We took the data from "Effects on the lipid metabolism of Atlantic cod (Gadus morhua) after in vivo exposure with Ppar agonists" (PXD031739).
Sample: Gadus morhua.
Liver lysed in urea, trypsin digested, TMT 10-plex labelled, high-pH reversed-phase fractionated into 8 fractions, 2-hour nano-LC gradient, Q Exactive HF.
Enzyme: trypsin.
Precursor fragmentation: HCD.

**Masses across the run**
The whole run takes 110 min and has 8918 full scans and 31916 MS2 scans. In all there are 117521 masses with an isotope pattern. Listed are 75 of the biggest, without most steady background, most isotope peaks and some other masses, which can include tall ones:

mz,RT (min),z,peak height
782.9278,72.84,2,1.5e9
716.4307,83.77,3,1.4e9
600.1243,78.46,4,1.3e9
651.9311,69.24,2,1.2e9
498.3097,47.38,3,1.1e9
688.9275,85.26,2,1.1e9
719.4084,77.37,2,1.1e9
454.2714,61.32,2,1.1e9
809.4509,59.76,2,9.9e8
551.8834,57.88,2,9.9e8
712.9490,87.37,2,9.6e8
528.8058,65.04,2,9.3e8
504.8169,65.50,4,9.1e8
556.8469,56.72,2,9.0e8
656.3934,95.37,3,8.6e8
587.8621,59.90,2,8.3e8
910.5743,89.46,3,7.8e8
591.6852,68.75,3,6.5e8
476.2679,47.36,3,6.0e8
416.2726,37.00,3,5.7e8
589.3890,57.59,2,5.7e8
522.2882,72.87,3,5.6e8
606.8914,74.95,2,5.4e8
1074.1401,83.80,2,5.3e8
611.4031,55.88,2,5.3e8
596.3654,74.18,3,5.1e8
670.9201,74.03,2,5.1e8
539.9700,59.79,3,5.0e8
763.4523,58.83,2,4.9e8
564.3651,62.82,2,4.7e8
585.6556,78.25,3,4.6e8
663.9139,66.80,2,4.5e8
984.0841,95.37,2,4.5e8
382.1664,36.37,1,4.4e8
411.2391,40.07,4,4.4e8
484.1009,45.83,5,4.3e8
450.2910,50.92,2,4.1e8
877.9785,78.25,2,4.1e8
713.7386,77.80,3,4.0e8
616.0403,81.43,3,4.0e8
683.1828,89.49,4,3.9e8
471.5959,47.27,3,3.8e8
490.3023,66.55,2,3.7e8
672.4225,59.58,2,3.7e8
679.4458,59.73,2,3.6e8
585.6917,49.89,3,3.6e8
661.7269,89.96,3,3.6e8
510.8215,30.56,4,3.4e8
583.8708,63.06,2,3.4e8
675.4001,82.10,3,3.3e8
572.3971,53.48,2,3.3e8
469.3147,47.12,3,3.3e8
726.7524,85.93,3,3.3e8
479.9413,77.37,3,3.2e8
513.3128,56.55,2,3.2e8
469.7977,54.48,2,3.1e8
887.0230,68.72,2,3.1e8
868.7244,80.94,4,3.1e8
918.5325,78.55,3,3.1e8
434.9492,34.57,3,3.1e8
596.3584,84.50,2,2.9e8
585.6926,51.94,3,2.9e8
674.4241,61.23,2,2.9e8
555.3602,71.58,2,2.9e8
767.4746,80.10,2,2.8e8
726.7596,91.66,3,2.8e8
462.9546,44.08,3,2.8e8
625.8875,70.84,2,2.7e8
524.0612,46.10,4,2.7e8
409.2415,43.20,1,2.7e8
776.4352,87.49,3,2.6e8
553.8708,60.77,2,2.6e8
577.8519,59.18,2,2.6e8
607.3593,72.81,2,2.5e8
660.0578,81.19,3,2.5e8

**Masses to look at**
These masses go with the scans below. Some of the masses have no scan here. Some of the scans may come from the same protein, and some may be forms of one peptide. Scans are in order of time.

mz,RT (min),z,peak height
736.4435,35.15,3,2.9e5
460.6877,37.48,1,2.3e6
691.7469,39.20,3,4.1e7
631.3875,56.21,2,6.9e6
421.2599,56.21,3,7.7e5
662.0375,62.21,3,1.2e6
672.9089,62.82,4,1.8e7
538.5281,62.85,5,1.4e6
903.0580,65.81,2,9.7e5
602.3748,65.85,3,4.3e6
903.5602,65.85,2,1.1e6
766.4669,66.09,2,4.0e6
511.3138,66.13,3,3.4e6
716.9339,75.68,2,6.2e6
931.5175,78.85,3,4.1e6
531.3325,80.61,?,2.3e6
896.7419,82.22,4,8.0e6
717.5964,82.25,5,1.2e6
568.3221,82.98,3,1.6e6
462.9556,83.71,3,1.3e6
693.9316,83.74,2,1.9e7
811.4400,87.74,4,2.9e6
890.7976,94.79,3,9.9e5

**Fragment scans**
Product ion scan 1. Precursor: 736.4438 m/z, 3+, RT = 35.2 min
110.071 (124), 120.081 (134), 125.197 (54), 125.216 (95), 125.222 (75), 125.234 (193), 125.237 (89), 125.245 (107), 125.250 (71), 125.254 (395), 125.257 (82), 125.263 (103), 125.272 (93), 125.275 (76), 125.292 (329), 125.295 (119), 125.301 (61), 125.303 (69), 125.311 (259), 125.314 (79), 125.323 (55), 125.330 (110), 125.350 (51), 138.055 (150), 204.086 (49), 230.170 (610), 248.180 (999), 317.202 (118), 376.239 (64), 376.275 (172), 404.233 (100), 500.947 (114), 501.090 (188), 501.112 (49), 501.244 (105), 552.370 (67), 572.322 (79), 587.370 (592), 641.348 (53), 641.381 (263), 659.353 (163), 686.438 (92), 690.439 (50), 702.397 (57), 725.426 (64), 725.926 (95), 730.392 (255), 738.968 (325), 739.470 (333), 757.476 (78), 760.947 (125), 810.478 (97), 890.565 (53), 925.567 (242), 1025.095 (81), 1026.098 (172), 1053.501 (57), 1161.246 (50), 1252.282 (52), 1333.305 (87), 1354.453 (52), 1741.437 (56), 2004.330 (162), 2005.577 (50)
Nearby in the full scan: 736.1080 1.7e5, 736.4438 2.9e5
Peak annotations:
* 230.170 = tag ion
* 317.202 = b1
* 376.239 = a2
* 376.275 = y1
* 404.233 = b2
* 552.370 = internal-PPK(+229.16)
* 572.322 = b4
* 587.370 = y3
* 641.348 = b5-18
* 641.381 = b9(2+)
* 659.353 = b5
* 686.438 = y4
* 690.439 = y9(2+)
* 702.397 = a6
* 725.426 = b11(2+)
* 725.926 = b11(2+)+i
* 730.392 = b6
* 738.968 = y10(2+)
* 739.470 = y10(2+)+i
* 757.476 = y5
* 760.947 = b12(2+)
* 810.478 = b13(2+)
* 925.567 = y7
Match: (+229.16)-SSPASAPPK(+229.16)PAAVPNK(+229.16) picked at isotope +1 [firm, 99%]
Source protein: Ribosome binding protein 1a (RRBP1, A0A8C4ZQB1)

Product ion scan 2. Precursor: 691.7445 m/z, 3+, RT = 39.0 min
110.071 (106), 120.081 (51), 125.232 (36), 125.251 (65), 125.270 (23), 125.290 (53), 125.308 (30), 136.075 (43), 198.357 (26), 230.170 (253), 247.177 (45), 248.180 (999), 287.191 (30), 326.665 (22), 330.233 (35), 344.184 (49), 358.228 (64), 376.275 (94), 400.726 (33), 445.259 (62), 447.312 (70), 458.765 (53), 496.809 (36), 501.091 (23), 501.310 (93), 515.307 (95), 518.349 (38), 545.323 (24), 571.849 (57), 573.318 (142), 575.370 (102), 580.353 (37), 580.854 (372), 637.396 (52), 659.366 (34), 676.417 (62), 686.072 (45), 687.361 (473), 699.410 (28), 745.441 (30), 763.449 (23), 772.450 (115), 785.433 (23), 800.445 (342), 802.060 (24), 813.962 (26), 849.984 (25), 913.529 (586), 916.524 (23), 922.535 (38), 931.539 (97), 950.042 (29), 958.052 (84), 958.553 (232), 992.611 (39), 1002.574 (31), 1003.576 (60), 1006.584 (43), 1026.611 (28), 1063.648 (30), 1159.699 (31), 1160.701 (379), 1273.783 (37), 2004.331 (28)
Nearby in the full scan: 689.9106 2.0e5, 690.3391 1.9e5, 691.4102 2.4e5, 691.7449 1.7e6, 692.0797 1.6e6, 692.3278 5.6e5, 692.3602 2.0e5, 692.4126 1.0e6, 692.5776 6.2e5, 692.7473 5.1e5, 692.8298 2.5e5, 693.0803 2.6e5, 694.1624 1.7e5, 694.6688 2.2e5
Peak annotations: -
Match: no peptide assigned

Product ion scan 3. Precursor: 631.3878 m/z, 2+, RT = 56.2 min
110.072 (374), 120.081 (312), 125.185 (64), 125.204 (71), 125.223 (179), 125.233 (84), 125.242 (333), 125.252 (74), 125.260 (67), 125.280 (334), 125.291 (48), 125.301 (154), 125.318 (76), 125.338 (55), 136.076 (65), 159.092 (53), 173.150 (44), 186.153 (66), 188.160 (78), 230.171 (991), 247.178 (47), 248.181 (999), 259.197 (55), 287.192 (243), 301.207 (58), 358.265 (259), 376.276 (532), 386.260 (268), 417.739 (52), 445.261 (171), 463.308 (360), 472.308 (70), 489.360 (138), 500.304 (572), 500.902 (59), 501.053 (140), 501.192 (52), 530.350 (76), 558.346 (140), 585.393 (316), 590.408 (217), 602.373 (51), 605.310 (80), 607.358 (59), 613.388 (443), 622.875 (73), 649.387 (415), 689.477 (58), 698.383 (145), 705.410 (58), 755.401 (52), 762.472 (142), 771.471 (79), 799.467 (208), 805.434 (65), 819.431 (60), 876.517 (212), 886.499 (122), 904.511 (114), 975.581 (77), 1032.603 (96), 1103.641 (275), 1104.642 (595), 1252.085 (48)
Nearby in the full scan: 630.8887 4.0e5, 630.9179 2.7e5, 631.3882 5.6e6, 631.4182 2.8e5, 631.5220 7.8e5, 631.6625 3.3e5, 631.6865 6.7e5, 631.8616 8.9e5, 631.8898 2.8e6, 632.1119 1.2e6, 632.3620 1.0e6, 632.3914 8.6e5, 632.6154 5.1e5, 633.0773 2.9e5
Peak annotations:
* 159.092 = imm W
* 230.171 = tag ion
* 259.197 = a1
* 287.192 = b1
* 358.265 = a2
* 376.276 = y1
* 386.260 = b2
* 463.308 = y2
* 472.308 = a3
* 500.304 = b3
* 585.393 = a4
* 613.388 = b4
* 622.875 = parent-17(2+)
* 649.387 = y3
* 762.472 = y4
* 771.471 = a5
* 799.467 = b5
* 876.517 = y5
* 886.499 = b6
* 975.581 = y6
Match: (+229.16)-GVNIWSK(+229.16) [firm, 99%]
Source protein: Pyruvate dehydrogenase E1 component subunit alpha (A0A8C4YWZ3)

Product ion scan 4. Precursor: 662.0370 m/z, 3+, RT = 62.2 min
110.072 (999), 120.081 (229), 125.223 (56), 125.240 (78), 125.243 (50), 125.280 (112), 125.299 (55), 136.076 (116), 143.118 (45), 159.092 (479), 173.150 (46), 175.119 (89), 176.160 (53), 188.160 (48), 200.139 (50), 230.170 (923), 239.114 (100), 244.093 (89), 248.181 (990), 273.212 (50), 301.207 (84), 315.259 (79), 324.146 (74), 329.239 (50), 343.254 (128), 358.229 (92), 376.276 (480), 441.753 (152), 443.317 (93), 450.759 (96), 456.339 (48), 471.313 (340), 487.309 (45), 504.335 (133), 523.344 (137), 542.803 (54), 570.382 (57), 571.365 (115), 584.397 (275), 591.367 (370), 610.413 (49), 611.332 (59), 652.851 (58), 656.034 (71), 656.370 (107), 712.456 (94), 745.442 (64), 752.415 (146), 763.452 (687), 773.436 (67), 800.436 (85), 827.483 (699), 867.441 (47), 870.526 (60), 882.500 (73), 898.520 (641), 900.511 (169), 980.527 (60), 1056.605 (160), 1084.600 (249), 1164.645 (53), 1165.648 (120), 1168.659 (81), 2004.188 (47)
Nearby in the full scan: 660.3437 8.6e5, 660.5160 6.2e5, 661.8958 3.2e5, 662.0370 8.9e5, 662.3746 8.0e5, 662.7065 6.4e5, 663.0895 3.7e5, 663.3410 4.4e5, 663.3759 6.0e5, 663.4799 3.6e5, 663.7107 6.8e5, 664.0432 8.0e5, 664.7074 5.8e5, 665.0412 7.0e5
Peak annotations:
* 110.072 = imm H
* 159.092 = imm W
* 230.170 = tag ion
* 239.114 = internal-HT
* 244.093 = internal-QD
* 273.212 = a1
* 301.207 = b1
* 324.146 = internal-WH
* 358.229 = b2
* 376.276 = y1
* 441.753 = y6-18(2+)
* 443.317 = a3
* 450.759 = y6(2+)
* 471.313 = b3
* 487.309 = y2-17
* 504.335 = y2
* 584.397 = b4
* 591.367 = y3
* 611.332 = b9(2+)
* 652.851 = b10-18(2+)
* 656.034 = parent-18(3+)
* 656.370 = parent-17(3+)
* 712.456 = b5
* 745.442 = y5-18
* 763.452 = y5
* 827.483 = b6
* 870.526 = a7
* 882.500 = y6-18
* 898.520 = b7
* 900.511 = y6
* 1056.605 = a8
* 1084.600 = b8
Match: (+229.16)-AGIIQDAWHTASQK(+229.16) [firm, 99%]
Source protein: Ribosome binding protein 1a (RRBP1, A0A8C4ZQB1)

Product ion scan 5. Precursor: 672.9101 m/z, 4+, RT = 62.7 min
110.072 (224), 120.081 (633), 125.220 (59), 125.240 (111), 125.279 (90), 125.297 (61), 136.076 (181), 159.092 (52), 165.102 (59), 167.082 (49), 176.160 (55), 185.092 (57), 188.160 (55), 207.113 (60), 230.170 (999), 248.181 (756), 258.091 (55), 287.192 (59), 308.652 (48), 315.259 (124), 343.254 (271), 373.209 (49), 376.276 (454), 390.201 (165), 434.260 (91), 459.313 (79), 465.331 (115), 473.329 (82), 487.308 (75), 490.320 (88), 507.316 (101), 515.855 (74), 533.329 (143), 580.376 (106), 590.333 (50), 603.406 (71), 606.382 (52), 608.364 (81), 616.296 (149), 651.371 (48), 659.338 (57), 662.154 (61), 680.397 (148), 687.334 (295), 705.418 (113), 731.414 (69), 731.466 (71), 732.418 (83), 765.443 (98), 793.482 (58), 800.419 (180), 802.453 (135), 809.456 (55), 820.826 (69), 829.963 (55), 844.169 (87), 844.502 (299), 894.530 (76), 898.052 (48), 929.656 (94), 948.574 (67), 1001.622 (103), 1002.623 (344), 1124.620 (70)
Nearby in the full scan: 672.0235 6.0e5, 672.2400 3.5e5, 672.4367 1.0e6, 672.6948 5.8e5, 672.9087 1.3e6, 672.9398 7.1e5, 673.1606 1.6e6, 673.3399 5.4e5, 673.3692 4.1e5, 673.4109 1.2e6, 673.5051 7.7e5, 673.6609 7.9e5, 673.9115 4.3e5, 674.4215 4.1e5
Peak annotations:
* 120.081 = imm F
* 136.076 = imm Y
* 230.170 = tag ion
* 287.192 = b1
* 376.276 = y1
* 434.260 = b2
* 465.331 = y4(2+)
* 515.855 = y5(2+)
* 533.329 = b3
* 580.376 = y6(2+)
* 680.397 = b4
* 765.443 = b9(2+)
* 793.482 = b5
* 829.963 = b10(2+)
* 894.530 = b6
* 898.052 = y9(2+)
* 929.656 = y4
* 948.574 = y10(2+)
Match: (+229.16)-GFVFITYK(+229.16)DETPVK(+229.16)K(+229.16) [firm, 99%]
Source protein: RRM domain-containing protein (hnrnpaba, A0A8C5AMH2)

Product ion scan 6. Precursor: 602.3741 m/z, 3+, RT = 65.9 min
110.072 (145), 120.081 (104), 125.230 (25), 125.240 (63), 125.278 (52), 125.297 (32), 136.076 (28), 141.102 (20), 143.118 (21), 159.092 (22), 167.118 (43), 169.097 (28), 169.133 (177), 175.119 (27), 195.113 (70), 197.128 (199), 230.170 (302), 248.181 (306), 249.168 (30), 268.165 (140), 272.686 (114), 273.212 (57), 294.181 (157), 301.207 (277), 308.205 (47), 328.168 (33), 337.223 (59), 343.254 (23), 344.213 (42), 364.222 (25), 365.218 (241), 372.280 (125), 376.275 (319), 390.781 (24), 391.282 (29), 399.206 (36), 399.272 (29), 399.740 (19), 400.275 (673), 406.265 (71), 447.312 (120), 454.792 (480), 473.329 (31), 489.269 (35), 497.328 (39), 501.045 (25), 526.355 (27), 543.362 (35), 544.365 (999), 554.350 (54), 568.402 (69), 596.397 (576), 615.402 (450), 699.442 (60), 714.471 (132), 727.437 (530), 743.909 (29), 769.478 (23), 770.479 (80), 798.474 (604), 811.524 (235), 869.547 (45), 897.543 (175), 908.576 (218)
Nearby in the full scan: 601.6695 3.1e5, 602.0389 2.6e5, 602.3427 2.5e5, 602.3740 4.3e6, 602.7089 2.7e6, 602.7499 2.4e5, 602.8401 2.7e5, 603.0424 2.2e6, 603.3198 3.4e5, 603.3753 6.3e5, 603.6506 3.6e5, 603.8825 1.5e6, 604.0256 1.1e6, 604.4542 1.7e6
Peak annotations:
* 141.102 = internal-AP-28
* 167.118 = internal-PP-28
* 169.097 = internal-AP
* 169.133 = internal-VP-28
* 195.113 = internal-PP
* 197.128 = internal-VP
* 230.170 = tag ion
* 268.165 = internal-AVP
* 272.686 = y3(2+)
* 273.212 = a1
* 294.181 = internal-VPP
* 301.207 = b1
* 308.205 = y4(2+)
* 328.168 = internal-PVM
* 365.218 = internal-AVPP
* 372.280 = a2
* 376.275 = y1
* 399.206 = internal-PVMA
* 400.275 = b2
* 406.265 = y6(2+)
* 447.312 = y2
* 454.792 = y7(2+)
* 497.328 = b3
* 526.355 = y3-18
* 544.365 = y3
* 568.402 = a4
* 596.397 = b4
* 615.402 = y4
* 699.442 = a5
* 714.471 = y5
* 727.437 = b5
* 770.479 = a6
* 798.474 = b6
* 811.524 = y6
* 869.547 = a7
* 897.543 = b7
* 908.576 = y7
Match: (+229.16)-AVPVMAVPPVAPAK(+229.16) [firm, 99%]
Source protein: Ribosome binding protein 1a (RRBP1, A0A8C4ZQB1)

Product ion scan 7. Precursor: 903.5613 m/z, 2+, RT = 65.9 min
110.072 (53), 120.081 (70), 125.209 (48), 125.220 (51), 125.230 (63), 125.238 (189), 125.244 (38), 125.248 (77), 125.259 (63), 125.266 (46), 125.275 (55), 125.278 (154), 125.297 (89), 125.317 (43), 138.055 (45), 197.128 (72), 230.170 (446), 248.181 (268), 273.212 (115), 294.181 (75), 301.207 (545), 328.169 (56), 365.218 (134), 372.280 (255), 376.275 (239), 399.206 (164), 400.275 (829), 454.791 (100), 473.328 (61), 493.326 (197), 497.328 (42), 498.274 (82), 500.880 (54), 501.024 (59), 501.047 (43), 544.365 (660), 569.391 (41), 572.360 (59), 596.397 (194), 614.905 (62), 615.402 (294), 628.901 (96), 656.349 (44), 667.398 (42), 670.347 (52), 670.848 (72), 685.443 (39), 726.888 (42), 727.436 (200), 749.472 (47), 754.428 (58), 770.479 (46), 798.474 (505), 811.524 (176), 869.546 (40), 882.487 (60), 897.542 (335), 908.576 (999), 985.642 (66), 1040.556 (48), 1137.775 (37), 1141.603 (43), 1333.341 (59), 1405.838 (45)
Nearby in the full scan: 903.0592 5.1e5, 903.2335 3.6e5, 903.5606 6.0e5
Peak annotations:
* 197.128 = internal-VP
* 230.170 = tag ion
* 273.212 = a1
* 294.181 = internal-VPP
* 301.207 = b1
* 328.169 = internal-PVM
* 365.218 = internal-AVPP
* 372.280 = a2
* 376.275 = y1
* 399.206 = internal-PVMA
* 400.275 = b2
* 454.791 = y7(2+)
* 497.328 = b3
* 498.274 = internal-PVMAV
* 544.365 = y3
* 596.397 = b4
* 615.402 = y4
* 727.436 = b5
* 770.479 = a6
* 798.474 = b6
* 811.524 = y6
* 869.546 = a7
* 897.542 = b7
* 908.576 = y7
* 1405.838 = y12
Match: (+229.16)-AVPVMAVPPVAPAK(+229.16) picked at isotope +1 [firm, 99%]
Source protein: Ribosome binding protein 1a (RRBP1, A0A8C4ZQB1)

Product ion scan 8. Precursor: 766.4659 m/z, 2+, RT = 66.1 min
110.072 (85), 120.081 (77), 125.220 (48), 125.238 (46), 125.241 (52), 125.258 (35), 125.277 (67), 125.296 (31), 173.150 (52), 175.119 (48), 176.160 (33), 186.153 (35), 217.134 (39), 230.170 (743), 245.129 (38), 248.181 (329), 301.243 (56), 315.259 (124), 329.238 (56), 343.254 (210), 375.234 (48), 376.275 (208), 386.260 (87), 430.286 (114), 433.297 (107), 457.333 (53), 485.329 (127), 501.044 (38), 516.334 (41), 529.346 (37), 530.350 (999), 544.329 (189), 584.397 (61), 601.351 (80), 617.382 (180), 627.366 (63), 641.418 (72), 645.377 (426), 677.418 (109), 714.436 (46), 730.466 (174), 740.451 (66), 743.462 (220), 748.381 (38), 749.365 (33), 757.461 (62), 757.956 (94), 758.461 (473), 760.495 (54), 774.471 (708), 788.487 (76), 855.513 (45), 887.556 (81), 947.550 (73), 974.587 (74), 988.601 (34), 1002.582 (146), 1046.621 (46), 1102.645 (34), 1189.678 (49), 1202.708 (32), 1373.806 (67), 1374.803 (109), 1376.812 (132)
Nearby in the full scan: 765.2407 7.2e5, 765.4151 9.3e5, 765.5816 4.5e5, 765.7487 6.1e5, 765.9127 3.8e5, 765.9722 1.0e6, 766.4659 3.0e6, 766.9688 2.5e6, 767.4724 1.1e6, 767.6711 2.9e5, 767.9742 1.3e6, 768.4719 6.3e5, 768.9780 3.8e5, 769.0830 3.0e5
Peak annotations:
* 120.081 = imm F
* 217.134 = internal-PF-28
* 230.170 = tag ion
* 245.129 = internal-PF
* 315.259 = a1
* 343.254 = b1
* 376.275 = y1
* 430.286 = b2
* 433.297 = y2
* 516.334 = a3
* 530.350 = y3
* 544.329 = b3
* 617.382 = a4
* 627.366 = b4-18
* 645.377 = b4
* 677.418 = y4
* 730.466 = a5
* 740.451 = b5-18
* 757.461 = parent-18(2+)
* 757.956 = parent-17(2+)
* 758.461 = b5
* 774.471 = y5
* 855.513 = b6
* 887.556 = y6
* 974.587 = a7
* 988.601 = y7
* 1002.582 = b7
* 1102.645 = y8
* 1189.678 = y9
Match: (+229.16)-LSNTLPFPGK(+229.16) [firm, 99%]
Source protein: heme oxygenase (biliverdin-producing) (hmox1a, A0A8C5F7F0)

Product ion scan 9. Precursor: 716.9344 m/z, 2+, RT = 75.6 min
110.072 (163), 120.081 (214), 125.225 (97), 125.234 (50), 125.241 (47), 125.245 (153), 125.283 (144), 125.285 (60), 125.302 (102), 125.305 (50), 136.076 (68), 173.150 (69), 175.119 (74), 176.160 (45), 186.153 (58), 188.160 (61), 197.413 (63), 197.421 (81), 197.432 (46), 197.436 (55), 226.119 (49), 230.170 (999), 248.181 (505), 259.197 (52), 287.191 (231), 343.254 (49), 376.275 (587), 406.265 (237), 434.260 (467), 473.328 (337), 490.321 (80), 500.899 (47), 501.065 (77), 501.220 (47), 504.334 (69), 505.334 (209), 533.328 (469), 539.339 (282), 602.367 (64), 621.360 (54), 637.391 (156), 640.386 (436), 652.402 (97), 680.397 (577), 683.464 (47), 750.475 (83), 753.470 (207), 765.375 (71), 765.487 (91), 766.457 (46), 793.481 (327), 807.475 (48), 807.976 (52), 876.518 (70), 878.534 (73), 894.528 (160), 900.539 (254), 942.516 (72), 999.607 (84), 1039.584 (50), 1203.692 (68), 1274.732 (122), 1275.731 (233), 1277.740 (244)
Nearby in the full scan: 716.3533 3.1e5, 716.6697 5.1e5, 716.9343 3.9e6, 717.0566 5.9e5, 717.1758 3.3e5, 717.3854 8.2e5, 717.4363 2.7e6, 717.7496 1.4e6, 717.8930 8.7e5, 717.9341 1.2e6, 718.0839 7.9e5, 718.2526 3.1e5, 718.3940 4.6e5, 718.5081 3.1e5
Compared with scan 5, this peptide measures about 1255.76 Da lighter. The peaks in common include that scan's b1, b2, b3, b4, b5, b6 and y1.
Peak annotations:
* 120.081 = imm F
* 136.076 = imm Y
* 230.170 = tag ion
* 259.197 = a1
* 287.191 = b1
* 376.275 = y1
* 406.265 = a2
* 434.260 = b2
* 505.334 = a3
* 533.328 = b3
* 539.339 = y2
* 640.386 = y3
* 652.402 = a4
* 680.397 = b4
* 753.470 = y4
* 765.487 = a5
* 793.481 = b5
* 876.518 = b6-18
* 894.528 = b6
* 900.539 = y5
* 999.607 = y6
* 1039.584 = b7-18
Match: (+229.16)-GFVFITYK(+229.16) [firm, 99%]
Source protein: RRM domain-containing protein (hnrnpaba, A0A8C5AMH2)

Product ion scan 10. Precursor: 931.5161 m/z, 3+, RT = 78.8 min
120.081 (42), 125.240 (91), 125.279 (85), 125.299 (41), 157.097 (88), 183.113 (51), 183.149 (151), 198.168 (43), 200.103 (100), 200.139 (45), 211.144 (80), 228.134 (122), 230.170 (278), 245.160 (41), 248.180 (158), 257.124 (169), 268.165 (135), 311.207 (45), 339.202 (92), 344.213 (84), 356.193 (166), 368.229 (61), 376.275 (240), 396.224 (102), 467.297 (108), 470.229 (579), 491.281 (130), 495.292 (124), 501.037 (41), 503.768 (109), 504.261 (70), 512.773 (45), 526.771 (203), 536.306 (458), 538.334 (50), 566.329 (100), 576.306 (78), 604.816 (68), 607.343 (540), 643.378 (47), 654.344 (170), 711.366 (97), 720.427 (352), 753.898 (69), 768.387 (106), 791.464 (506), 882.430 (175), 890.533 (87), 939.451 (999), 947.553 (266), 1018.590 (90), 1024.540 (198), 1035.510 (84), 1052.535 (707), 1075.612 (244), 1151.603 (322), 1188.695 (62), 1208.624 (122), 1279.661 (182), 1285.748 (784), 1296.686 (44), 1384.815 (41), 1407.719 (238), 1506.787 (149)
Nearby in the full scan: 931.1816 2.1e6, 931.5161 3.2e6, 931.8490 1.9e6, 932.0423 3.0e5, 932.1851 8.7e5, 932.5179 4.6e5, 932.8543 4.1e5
Peak annotations:
* 120.081 = imm F
* 157.097 = internal-VG
* 183.149 = internal-PL-28
* 200.103 = internal-AQ
* 200.139 = internal-QV-28
* 211.144 = internal-PL
* 228.134 = internal-QV
* 230.170 = tag ion
* 257.124 = internal-GAQ
* 268.165 = internal-PLG
* 339.202 = internal-PLGA
* 344.213 = b1
* 356.193 = internal-VGAQ
* 376.275 = y1
* 396.224 = internal-AQVP
* 491.281 = b2
* 495.292 = internal-PLGAGV
* 536.306 = y2
* 607.343 = y3
* 643.378 = y11(2+)
* 654.344 = b3
* 711.366 = b4
* 720.427 = y4
* 768.387 = b5
* 791.464 = y5
* 882.430 = b6
* 890.533 = y6
* 939.451 = b7
* 947.553 = y7
* 1018.590 = y8
* 1024.540 = a8
* 1035.510 = b8-17
* 1052.535 = b8
* 1075.612 = y9
* 1151.603 = b9
* 1188.695 = y10
* 1208.624 = b10
* 1279.661 = b11
* 1285.748 = y11
* 1384.815 = y12
* 1407.719 = b12
* 1506.787 = b13
Match: (+229.16)-NFYGGNGIVGAQVPLGAGVALAC(+57.02)K(+229.16) picked at isotope +1 [firm, 99%]
Source protein: Pyruvate dehydrogenase E1 component subunit alpha (A0A8C4YWZ3)

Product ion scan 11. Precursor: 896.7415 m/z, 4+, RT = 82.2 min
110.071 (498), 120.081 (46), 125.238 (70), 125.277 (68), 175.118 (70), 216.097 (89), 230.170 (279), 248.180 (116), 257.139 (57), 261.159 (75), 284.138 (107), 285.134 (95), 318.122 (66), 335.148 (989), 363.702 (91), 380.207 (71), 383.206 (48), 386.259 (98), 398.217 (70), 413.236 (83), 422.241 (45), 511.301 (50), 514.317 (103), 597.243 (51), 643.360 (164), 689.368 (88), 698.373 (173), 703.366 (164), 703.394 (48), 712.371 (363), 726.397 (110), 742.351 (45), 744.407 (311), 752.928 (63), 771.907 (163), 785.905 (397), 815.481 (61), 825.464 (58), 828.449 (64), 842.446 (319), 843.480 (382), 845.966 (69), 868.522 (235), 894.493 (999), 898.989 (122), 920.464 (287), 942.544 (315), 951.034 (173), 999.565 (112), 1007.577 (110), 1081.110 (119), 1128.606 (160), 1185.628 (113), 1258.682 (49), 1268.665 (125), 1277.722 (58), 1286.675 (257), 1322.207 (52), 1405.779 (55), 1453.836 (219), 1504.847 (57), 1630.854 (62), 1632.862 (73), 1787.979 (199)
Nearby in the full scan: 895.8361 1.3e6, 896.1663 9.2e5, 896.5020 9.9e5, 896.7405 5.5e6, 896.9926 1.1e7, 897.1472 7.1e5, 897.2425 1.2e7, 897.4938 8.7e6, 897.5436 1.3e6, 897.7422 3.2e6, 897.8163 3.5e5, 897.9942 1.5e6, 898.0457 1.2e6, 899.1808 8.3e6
Peak annotations:
* 110.071 = imm H
* 120.081 = imm F
* 175.118 = y1
* 230.170 = tag ion
* 257.139 = internal-HF-28
* 261.159 = internal-FL
* 284.138 = internal-PW
* 285.134 = internal-HF
* 318.122 = y2-17
* 335.148 = y2
* 383.206 = internal-PWV
* 386.259 = b2
* 398.217 = internal-HFL
* 511.301 = internal-HFLI
* 514.317 = b3
* 597.243 = y4
* 643.360 = b4
* 703.366 = b12-18(2+)
* 703.394 = y9(2+)
* 712.371 = b12(2+)
* 726.397 = b5-18
* 744.407 = b5
* 752.928 = y10(2+)
* 785.905 = b13(2+)
* 815.481 = a6
* 825.464 = b6-18
* 842.446 = b14(2+)
* 843.480 = b6
* 845.966 = y11(2+)
* 868.522 = internal-PWVQK(+229.16)
* 894.493 = y12(2+)
* 898.989 = b15(2+)
* 920.464 = y7
* 942.544 = b7
* 951.034 = y13(2+)
* 999.565 = b8
* 1007.577 = y14(2+)
* 1081.110 = y15(2+)
* 1128.606 = b9
* 1185.628 = b10
* 1258.682 = a11
* 1268.665 = b11-18
* 1277.722 = y8
* 1286.675 = b11
* 1405.779 = y9
* 1504.847 = y10
* 1787.979 = y12
Match: (+229.16)-GVQETVVGEGTHFLIPWVQK(+229.16)PIIFDC(+57.02)R [firm, 99%]
Source protein: Prohibitin (phb, A0A8C4ZKC2)

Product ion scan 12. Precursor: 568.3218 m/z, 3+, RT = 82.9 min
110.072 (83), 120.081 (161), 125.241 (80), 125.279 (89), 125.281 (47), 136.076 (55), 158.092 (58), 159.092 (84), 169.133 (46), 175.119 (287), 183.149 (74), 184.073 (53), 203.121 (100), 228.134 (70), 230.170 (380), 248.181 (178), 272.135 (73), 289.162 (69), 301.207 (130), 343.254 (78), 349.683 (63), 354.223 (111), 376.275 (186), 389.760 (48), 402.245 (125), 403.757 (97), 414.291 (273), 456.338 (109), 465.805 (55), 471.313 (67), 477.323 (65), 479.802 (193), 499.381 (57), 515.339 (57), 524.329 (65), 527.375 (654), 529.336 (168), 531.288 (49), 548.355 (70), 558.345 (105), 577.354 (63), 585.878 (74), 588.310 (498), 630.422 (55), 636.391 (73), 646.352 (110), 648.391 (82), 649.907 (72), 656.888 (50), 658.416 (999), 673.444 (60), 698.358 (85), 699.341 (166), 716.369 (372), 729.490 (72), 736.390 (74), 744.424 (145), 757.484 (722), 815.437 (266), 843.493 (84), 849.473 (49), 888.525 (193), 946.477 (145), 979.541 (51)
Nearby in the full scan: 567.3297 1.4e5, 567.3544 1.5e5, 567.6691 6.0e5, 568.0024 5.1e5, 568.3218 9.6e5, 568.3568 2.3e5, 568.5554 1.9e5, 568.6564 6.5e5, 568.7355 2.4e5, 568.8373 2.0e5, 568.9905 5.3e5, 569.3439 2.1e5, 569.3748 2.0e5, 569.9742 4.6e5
Peak annotations:
* 158.092 = y1-17
* 175.119 = y1
* 228.134 = internal-VQ
* 230.170 = tag ion
* 272.135 = y2-17
* 289.162 = y2
* 301.207 = b1
* 349.683 = y6-18(2+)
* 402.245 = y3
* 414.291 = b2
* 499.381 = a3
* 527.375 = b3
* 531.288 = y4
* 588.310 = y5
* 630.422 = a4
* 658.416 = b4
* 698.358 = y6-18
* 699.341 = y6-17
* 716.369 = y6
* 729.490 = a5
* 757.484 = b5
* 815.437 = y7
* 888.525 = b6
* 946.477 = y8
Match: (+229.16)-ALLMVMVQGELNR [firm, 99%]
Source protein: XPG N-terminal domain-containing protein (A0A8C5CPF3)

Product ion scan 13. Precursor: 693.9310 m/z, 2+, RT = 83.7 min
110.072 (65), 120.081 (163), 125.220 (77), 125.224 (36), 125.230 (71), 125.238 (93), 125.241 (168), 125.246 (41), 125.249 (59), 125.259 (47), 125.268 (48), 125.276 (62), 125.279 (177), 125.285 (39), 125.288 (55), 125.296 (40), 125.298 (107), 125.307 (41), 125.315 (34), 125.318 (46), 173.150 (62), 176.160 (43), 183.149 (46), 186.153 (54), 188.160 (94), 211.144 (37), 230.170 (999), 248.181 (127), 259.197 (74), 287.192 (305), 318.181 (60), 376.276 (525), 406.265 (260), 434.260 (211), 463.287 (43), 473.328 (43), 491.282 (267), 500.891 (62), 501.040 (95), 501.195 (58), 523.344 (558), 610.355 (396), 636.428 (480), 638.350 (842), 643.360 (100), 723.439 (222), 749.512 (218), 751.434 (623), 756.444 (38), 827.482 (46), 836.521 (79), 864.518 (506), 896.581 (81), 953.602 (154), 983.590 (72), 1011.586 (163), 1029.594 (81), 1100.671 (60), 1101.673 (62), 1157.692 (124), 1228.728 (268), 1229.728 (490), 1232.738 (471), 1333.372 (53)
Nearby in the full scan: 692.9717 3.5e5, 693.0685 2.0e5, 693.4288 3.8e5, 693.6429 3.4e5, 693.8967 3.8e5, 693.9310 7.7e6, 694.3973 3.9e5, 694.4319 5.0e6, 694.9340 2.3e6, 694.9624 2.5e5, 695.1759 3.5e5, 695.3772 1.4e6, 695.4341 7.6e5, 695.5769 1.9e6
Peak annotations:
* 120.081 = imm F
* 230.170 = tag ion
* 259.197 = a1
* 287.192 = b1
* 318.181 = internal-GFI
* 376.276 = y1
* 406.265 = a2
* 434.260 = b2
* 463.287 = a3
* 491.282 = b3
* 523.344 = y2
* 610.355 = a4
* 636.428 = y3
* 638.350 = b4
* 723.439 = a5
* 749.512 = y4
* 751.434 = b5
* 836.521 = a6
* 864.518 = b6
* 896.581 = y5
* 953.602 = y6
* 983.590 = a7
* 1011.586 = b7
* 1100.671 = y7
* 1101.673 = y7+i
Match: (+229.16)-GFGFILFK(+229.16) [firm, 99%]
Source protein: RRM domain-containing protein (hnrnpaba, A0A8C5AMH2)

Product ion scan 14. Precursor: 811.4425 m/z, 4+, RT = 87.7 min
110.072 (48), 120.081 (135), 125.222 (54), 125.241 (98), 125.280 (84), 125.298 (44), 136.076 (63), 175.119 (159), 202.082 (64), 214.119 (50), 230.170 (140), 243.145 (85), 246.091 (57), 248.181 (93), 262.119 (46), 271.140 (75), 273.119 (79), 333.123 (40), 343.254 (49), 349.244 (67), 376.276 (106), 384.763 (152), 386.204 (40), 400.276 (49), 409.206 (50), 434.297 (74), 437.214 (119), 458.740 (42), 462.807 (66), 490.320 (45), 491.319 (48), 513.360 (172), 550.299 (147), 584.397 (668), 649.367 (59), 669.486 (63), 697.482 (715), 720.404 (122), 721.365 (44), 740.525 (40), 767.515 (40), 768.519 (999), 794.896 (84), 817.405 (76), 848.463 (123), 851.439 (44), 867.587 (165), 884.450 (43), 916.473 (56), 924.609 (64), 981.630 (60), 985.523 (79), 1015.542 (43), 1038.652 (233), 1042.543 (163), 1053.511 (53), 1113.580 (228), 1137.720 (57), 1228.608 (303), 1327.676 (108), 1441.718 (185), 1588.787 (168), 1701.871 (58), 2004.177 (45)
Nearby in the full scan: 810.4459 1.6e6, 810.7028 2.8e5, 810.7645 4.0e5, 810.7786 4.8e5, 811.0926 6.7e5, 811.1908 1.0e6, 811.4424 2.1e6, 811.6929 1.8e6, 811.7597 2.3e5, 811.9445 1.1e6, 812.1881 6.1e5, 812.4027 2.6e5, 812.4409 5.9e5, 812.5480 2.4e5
Peak annotations:
* 110.072 = imm H
* 120.081 = imm F
* 175.119 = y1
* 202.082 = internal-NS
* 214.119 = internal-NV
* 230.170 = tag ion
* 246.091 = internal-MN
* 262.119 = internal-FN
* 271.140 = internal-VGGG
* 273.119 = y2-17
* 333.123 = internal-MNS
* 343.254 = b1
* 386.204 = internal-NSAL
* 400.276 = b2
* 437.214 = y3
* 513.360 = b3
* 550.299 = y4
* 584.397 = b4
* 649.367 = y5
* 669.486 = a5
* 697.482 = b5
* 720.404 = y6
* 721.365 = y13(2+)
* 740.525 = a6
* 768.519 = b6
* 794.896 = y14(2+)
* 848.463 = y7
* 851.439 = y15(2+)
* 867.587 = b7
* 924.609 = b8
* 981.630 = b9
* 985.523 = y8
* 1038.652 = b10
* 1042.543 = y9
* 1113.580 = y10
* 1137.720 = b11
* 1228.608 = y11
* 1327.676 = y12
* 1441.718 = y13
* 1588.787 = y14
* 1701.871 = y15
Match: (+229.16)-LGLALAVGGGVMNSALFNVDAGHQAVIFDR picked at isotope +1 [good, 90%] or (+229.16)-LGLALAVGGGVMN(+0.98)SALFNVDAGHQAVIFDR [speculative, 10%]
Deamidation and a 13C precursor both add about 1 Da.
Source protein: Prohibitin (phb, A0A8C4ZKC2)

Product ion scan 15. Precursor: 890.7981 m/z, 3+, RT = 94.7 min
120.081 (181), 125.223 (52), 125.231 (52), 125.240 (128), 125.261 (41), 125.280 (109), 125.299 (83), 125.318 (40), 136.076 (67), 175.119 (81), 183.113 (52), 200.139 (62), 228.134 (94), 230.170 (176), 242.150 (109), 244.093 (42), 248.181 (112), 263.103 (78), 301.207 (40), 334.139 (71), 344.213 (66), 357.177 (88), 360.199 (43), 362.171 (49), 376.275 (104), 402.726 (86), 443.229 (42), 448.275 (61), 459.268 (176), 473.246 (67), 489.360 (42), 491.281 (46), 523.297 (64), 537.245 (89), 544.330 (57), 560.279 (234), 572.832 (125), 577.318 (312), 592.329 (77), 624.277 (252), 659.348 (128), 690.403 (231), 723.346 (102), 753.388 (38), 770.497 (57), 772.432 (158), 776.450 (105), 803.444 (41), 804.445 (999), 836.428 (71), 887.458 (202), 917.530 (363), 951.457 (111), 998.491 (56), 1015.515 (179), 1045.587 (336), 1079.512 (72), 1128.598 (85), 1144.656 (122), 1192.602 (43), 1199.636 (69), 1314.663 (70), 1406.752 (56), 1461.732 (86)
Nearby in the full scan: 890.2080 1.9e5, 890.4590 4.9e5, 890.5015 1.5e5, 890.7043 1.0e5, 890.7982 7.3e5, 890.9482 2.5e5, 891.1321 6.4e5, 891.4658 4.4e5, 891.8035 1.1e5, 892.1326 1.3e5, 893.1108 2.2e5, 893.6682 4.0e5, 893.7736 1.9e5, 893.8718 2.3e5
Peak annotations:
* 120.081 = imm F
* 175.119 = y1
* 200.139 = internal-LN-28
* 228.134 = internal-LN
* 230.170 = tag ion
* 242.150 = internal-IQ
* 244.093 = internal-QD
* 263.103 = internal-FD
* 301.207 = b1
* 334.139 = internal-FDA
* 357.177 = internal-ELN
* 362.171 = internal-VFD
* 448.275 = b2
* 473.246 = y4-64
* 537.245 = y4
* 560.279 = y5-64
* 577.318 = b3
* 624.277 = y5
* 659.348 = y6-64
* 690.403 = b4
* 723.346 = y6
* 772.432 = y7-64
* 776.450 = a5
* 804.445 = b5
* 836.428 = y7
* 887.458 = y8-64
* 917.530 = b6
* 951.457 = y8
* 1015.515 = y9-64
* 1045.587 = b7
* 1079.512 = y9
* 1128.598 = y10-64
* 1144.656 = b8
* 1192.602 = y10
* 1199.636 = y11-64
* 1314.663 = y12-64
* 1406.752 = b10
* 1461.732 = y13-64
Match: (+229.16)-AFELNIQVFDALQDLVSSM(+15.99)QR picked at isotope +1 [firm, 99%]
Source protein: heme oxygenase (biliverdin-producing) (hmox1a, A0A8C5F7F0)

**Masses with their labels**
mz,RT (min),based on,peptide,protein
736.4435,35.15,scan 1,(+229.16)-SSPASAPPK(+229.16)PAAVPNK(+229.16) picked at isotope +1,RRBP1
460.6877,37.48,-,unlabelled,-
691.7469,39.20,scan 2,unlabelled,-
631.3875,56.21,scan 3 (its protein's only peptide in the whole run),(+229.16)-GVNIWSK(+229.16),Pyruvate dehydrogenase E1 component subunit alpha (A0A8C4YWZ3) (rests on one peptide)
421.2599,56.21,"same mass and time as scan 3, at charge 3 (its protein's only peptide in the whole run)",(+229.16)-GVNIWSK(+229.16),Pyruvate dehydrogenase E1 component subunit alpha (A0A8C4YWZ3) (rests on one peptide)
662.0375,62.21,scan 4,(+229.16)-AGIIQDAWHTASQK(+229.16),RRBP1
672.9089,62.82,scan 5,(+229.16)-GFVFITYK(+229.16)DETPVK(+229.16)K(+229.16),hnrnpaba
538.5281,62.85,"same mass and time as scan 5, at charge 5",(+229.16)-GFVFITYK(+229.16)DETPVK(+229.16)K(+229.16),hnrnpaba
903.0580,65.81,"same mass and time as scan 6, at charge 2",(+229.16)-AVPVMAVPPVAPAK(+229.16),RRBP1
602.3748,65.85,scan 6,(+229.16)-AVPVMAVPPVAPAK(+229.16),RRBP1
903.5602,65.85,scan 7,(+229.16)-AVPVMAVPPVAPAK(+229.16) picked at isotope +1,RRBP1
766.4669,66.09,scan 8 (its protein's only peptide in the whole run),(+229.16)-LSNTLPFPGK(+229.16),hmox1a (rests on one peptide)
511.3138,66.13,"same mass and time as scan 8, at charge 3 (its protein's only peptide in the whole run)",(+229.16)-LSNTLPFPGK(+229.16),hmox1a (rests on one peptide)
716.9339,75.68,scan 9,(+229.16)-GFVFITYK(+229.16),hnrnpaba
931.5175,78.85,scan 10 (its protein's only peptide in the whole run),(+229.16)-NFYGGNGIVGAQVPLGAGVALAC(+57.02)K(+229.16) picked at isotope +1,Pyruvate dehydrogenase E1 component subunit alpha (A0A8C4YWZ3) (rests on one peptide)
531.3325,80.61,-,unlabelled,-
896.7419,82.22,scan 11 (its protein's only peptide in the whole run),(+229.16)-GVQETVVGEGTHFLIPWVQK(+229.16)PIIFDC(+57.02)R,phb (rests on one peptide)
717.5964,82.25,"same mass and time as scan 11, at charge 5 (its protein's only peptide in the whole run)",(+229.16)-GVQETVVGEGTHFLIPWVQK(+229.16)PIIFDC(+57.02)R,phb (rests on one peptide)
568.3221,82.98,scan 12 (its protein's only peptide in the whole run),(+229.16)-ALLMVMVQGELNR,XPG N-terminal domain-containing protein (A0A8C5CPF3) (rests on one peptide)
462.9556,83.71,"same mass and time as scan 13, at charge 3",(+229.16)-GFGFILFK(+229.16),hnrnpaba
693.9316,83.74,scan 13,(+229.16)-GFGFILFK(+229.16),hnrnpaba
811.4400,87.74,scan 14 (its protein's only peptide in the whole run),(+229.16)-LGLALAVGGGVMNSALFNVDAGHQAVIFDR picked at isotope +1,phb (rests on one peptide)
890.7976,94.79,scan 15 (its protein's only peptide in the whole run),(+229.16)-AFELNIQVFDALQDLVSSM(+15.99)QR picked at isotope +1,hmox1a (rests on one peptide)

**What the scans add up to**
- Scans 1, 4, 6 and 7: 3 peptides of Ribosome binding protein 1a (RRBP1, A0A8C4ZQB1). These scans cover residues 213-228, 250-263 and 320-333 of its 1079 residues.
- Scans 3 and 10: 2 peptides of Pyruvate dehydrogenase E1 component subunit alpha (A0A8C4YWZ3). These scans cover residues 178-201 and 398-404 of its 409 residues.
- Scans 5, 9 and 13: 3 peptides of RRM domain-containing protein (hnrnpaba, A0A8C5AMH2). These scans cover residues 124-131 and 208-222 of its 346 residues.
- Scans 8 and 15: 2 peptides of heme oxygenase (biliverdin-producing) (hmox1a, A0A8C5F7F0). These scans cover residues 212-232 and 252-261 of its 289 residues.
- Scans 11 and 14: 2 peptides of Prohibitin (phb, A0A8C4ZKC2). These scans cover residues 11-40 and 43-69 of its 271 residues.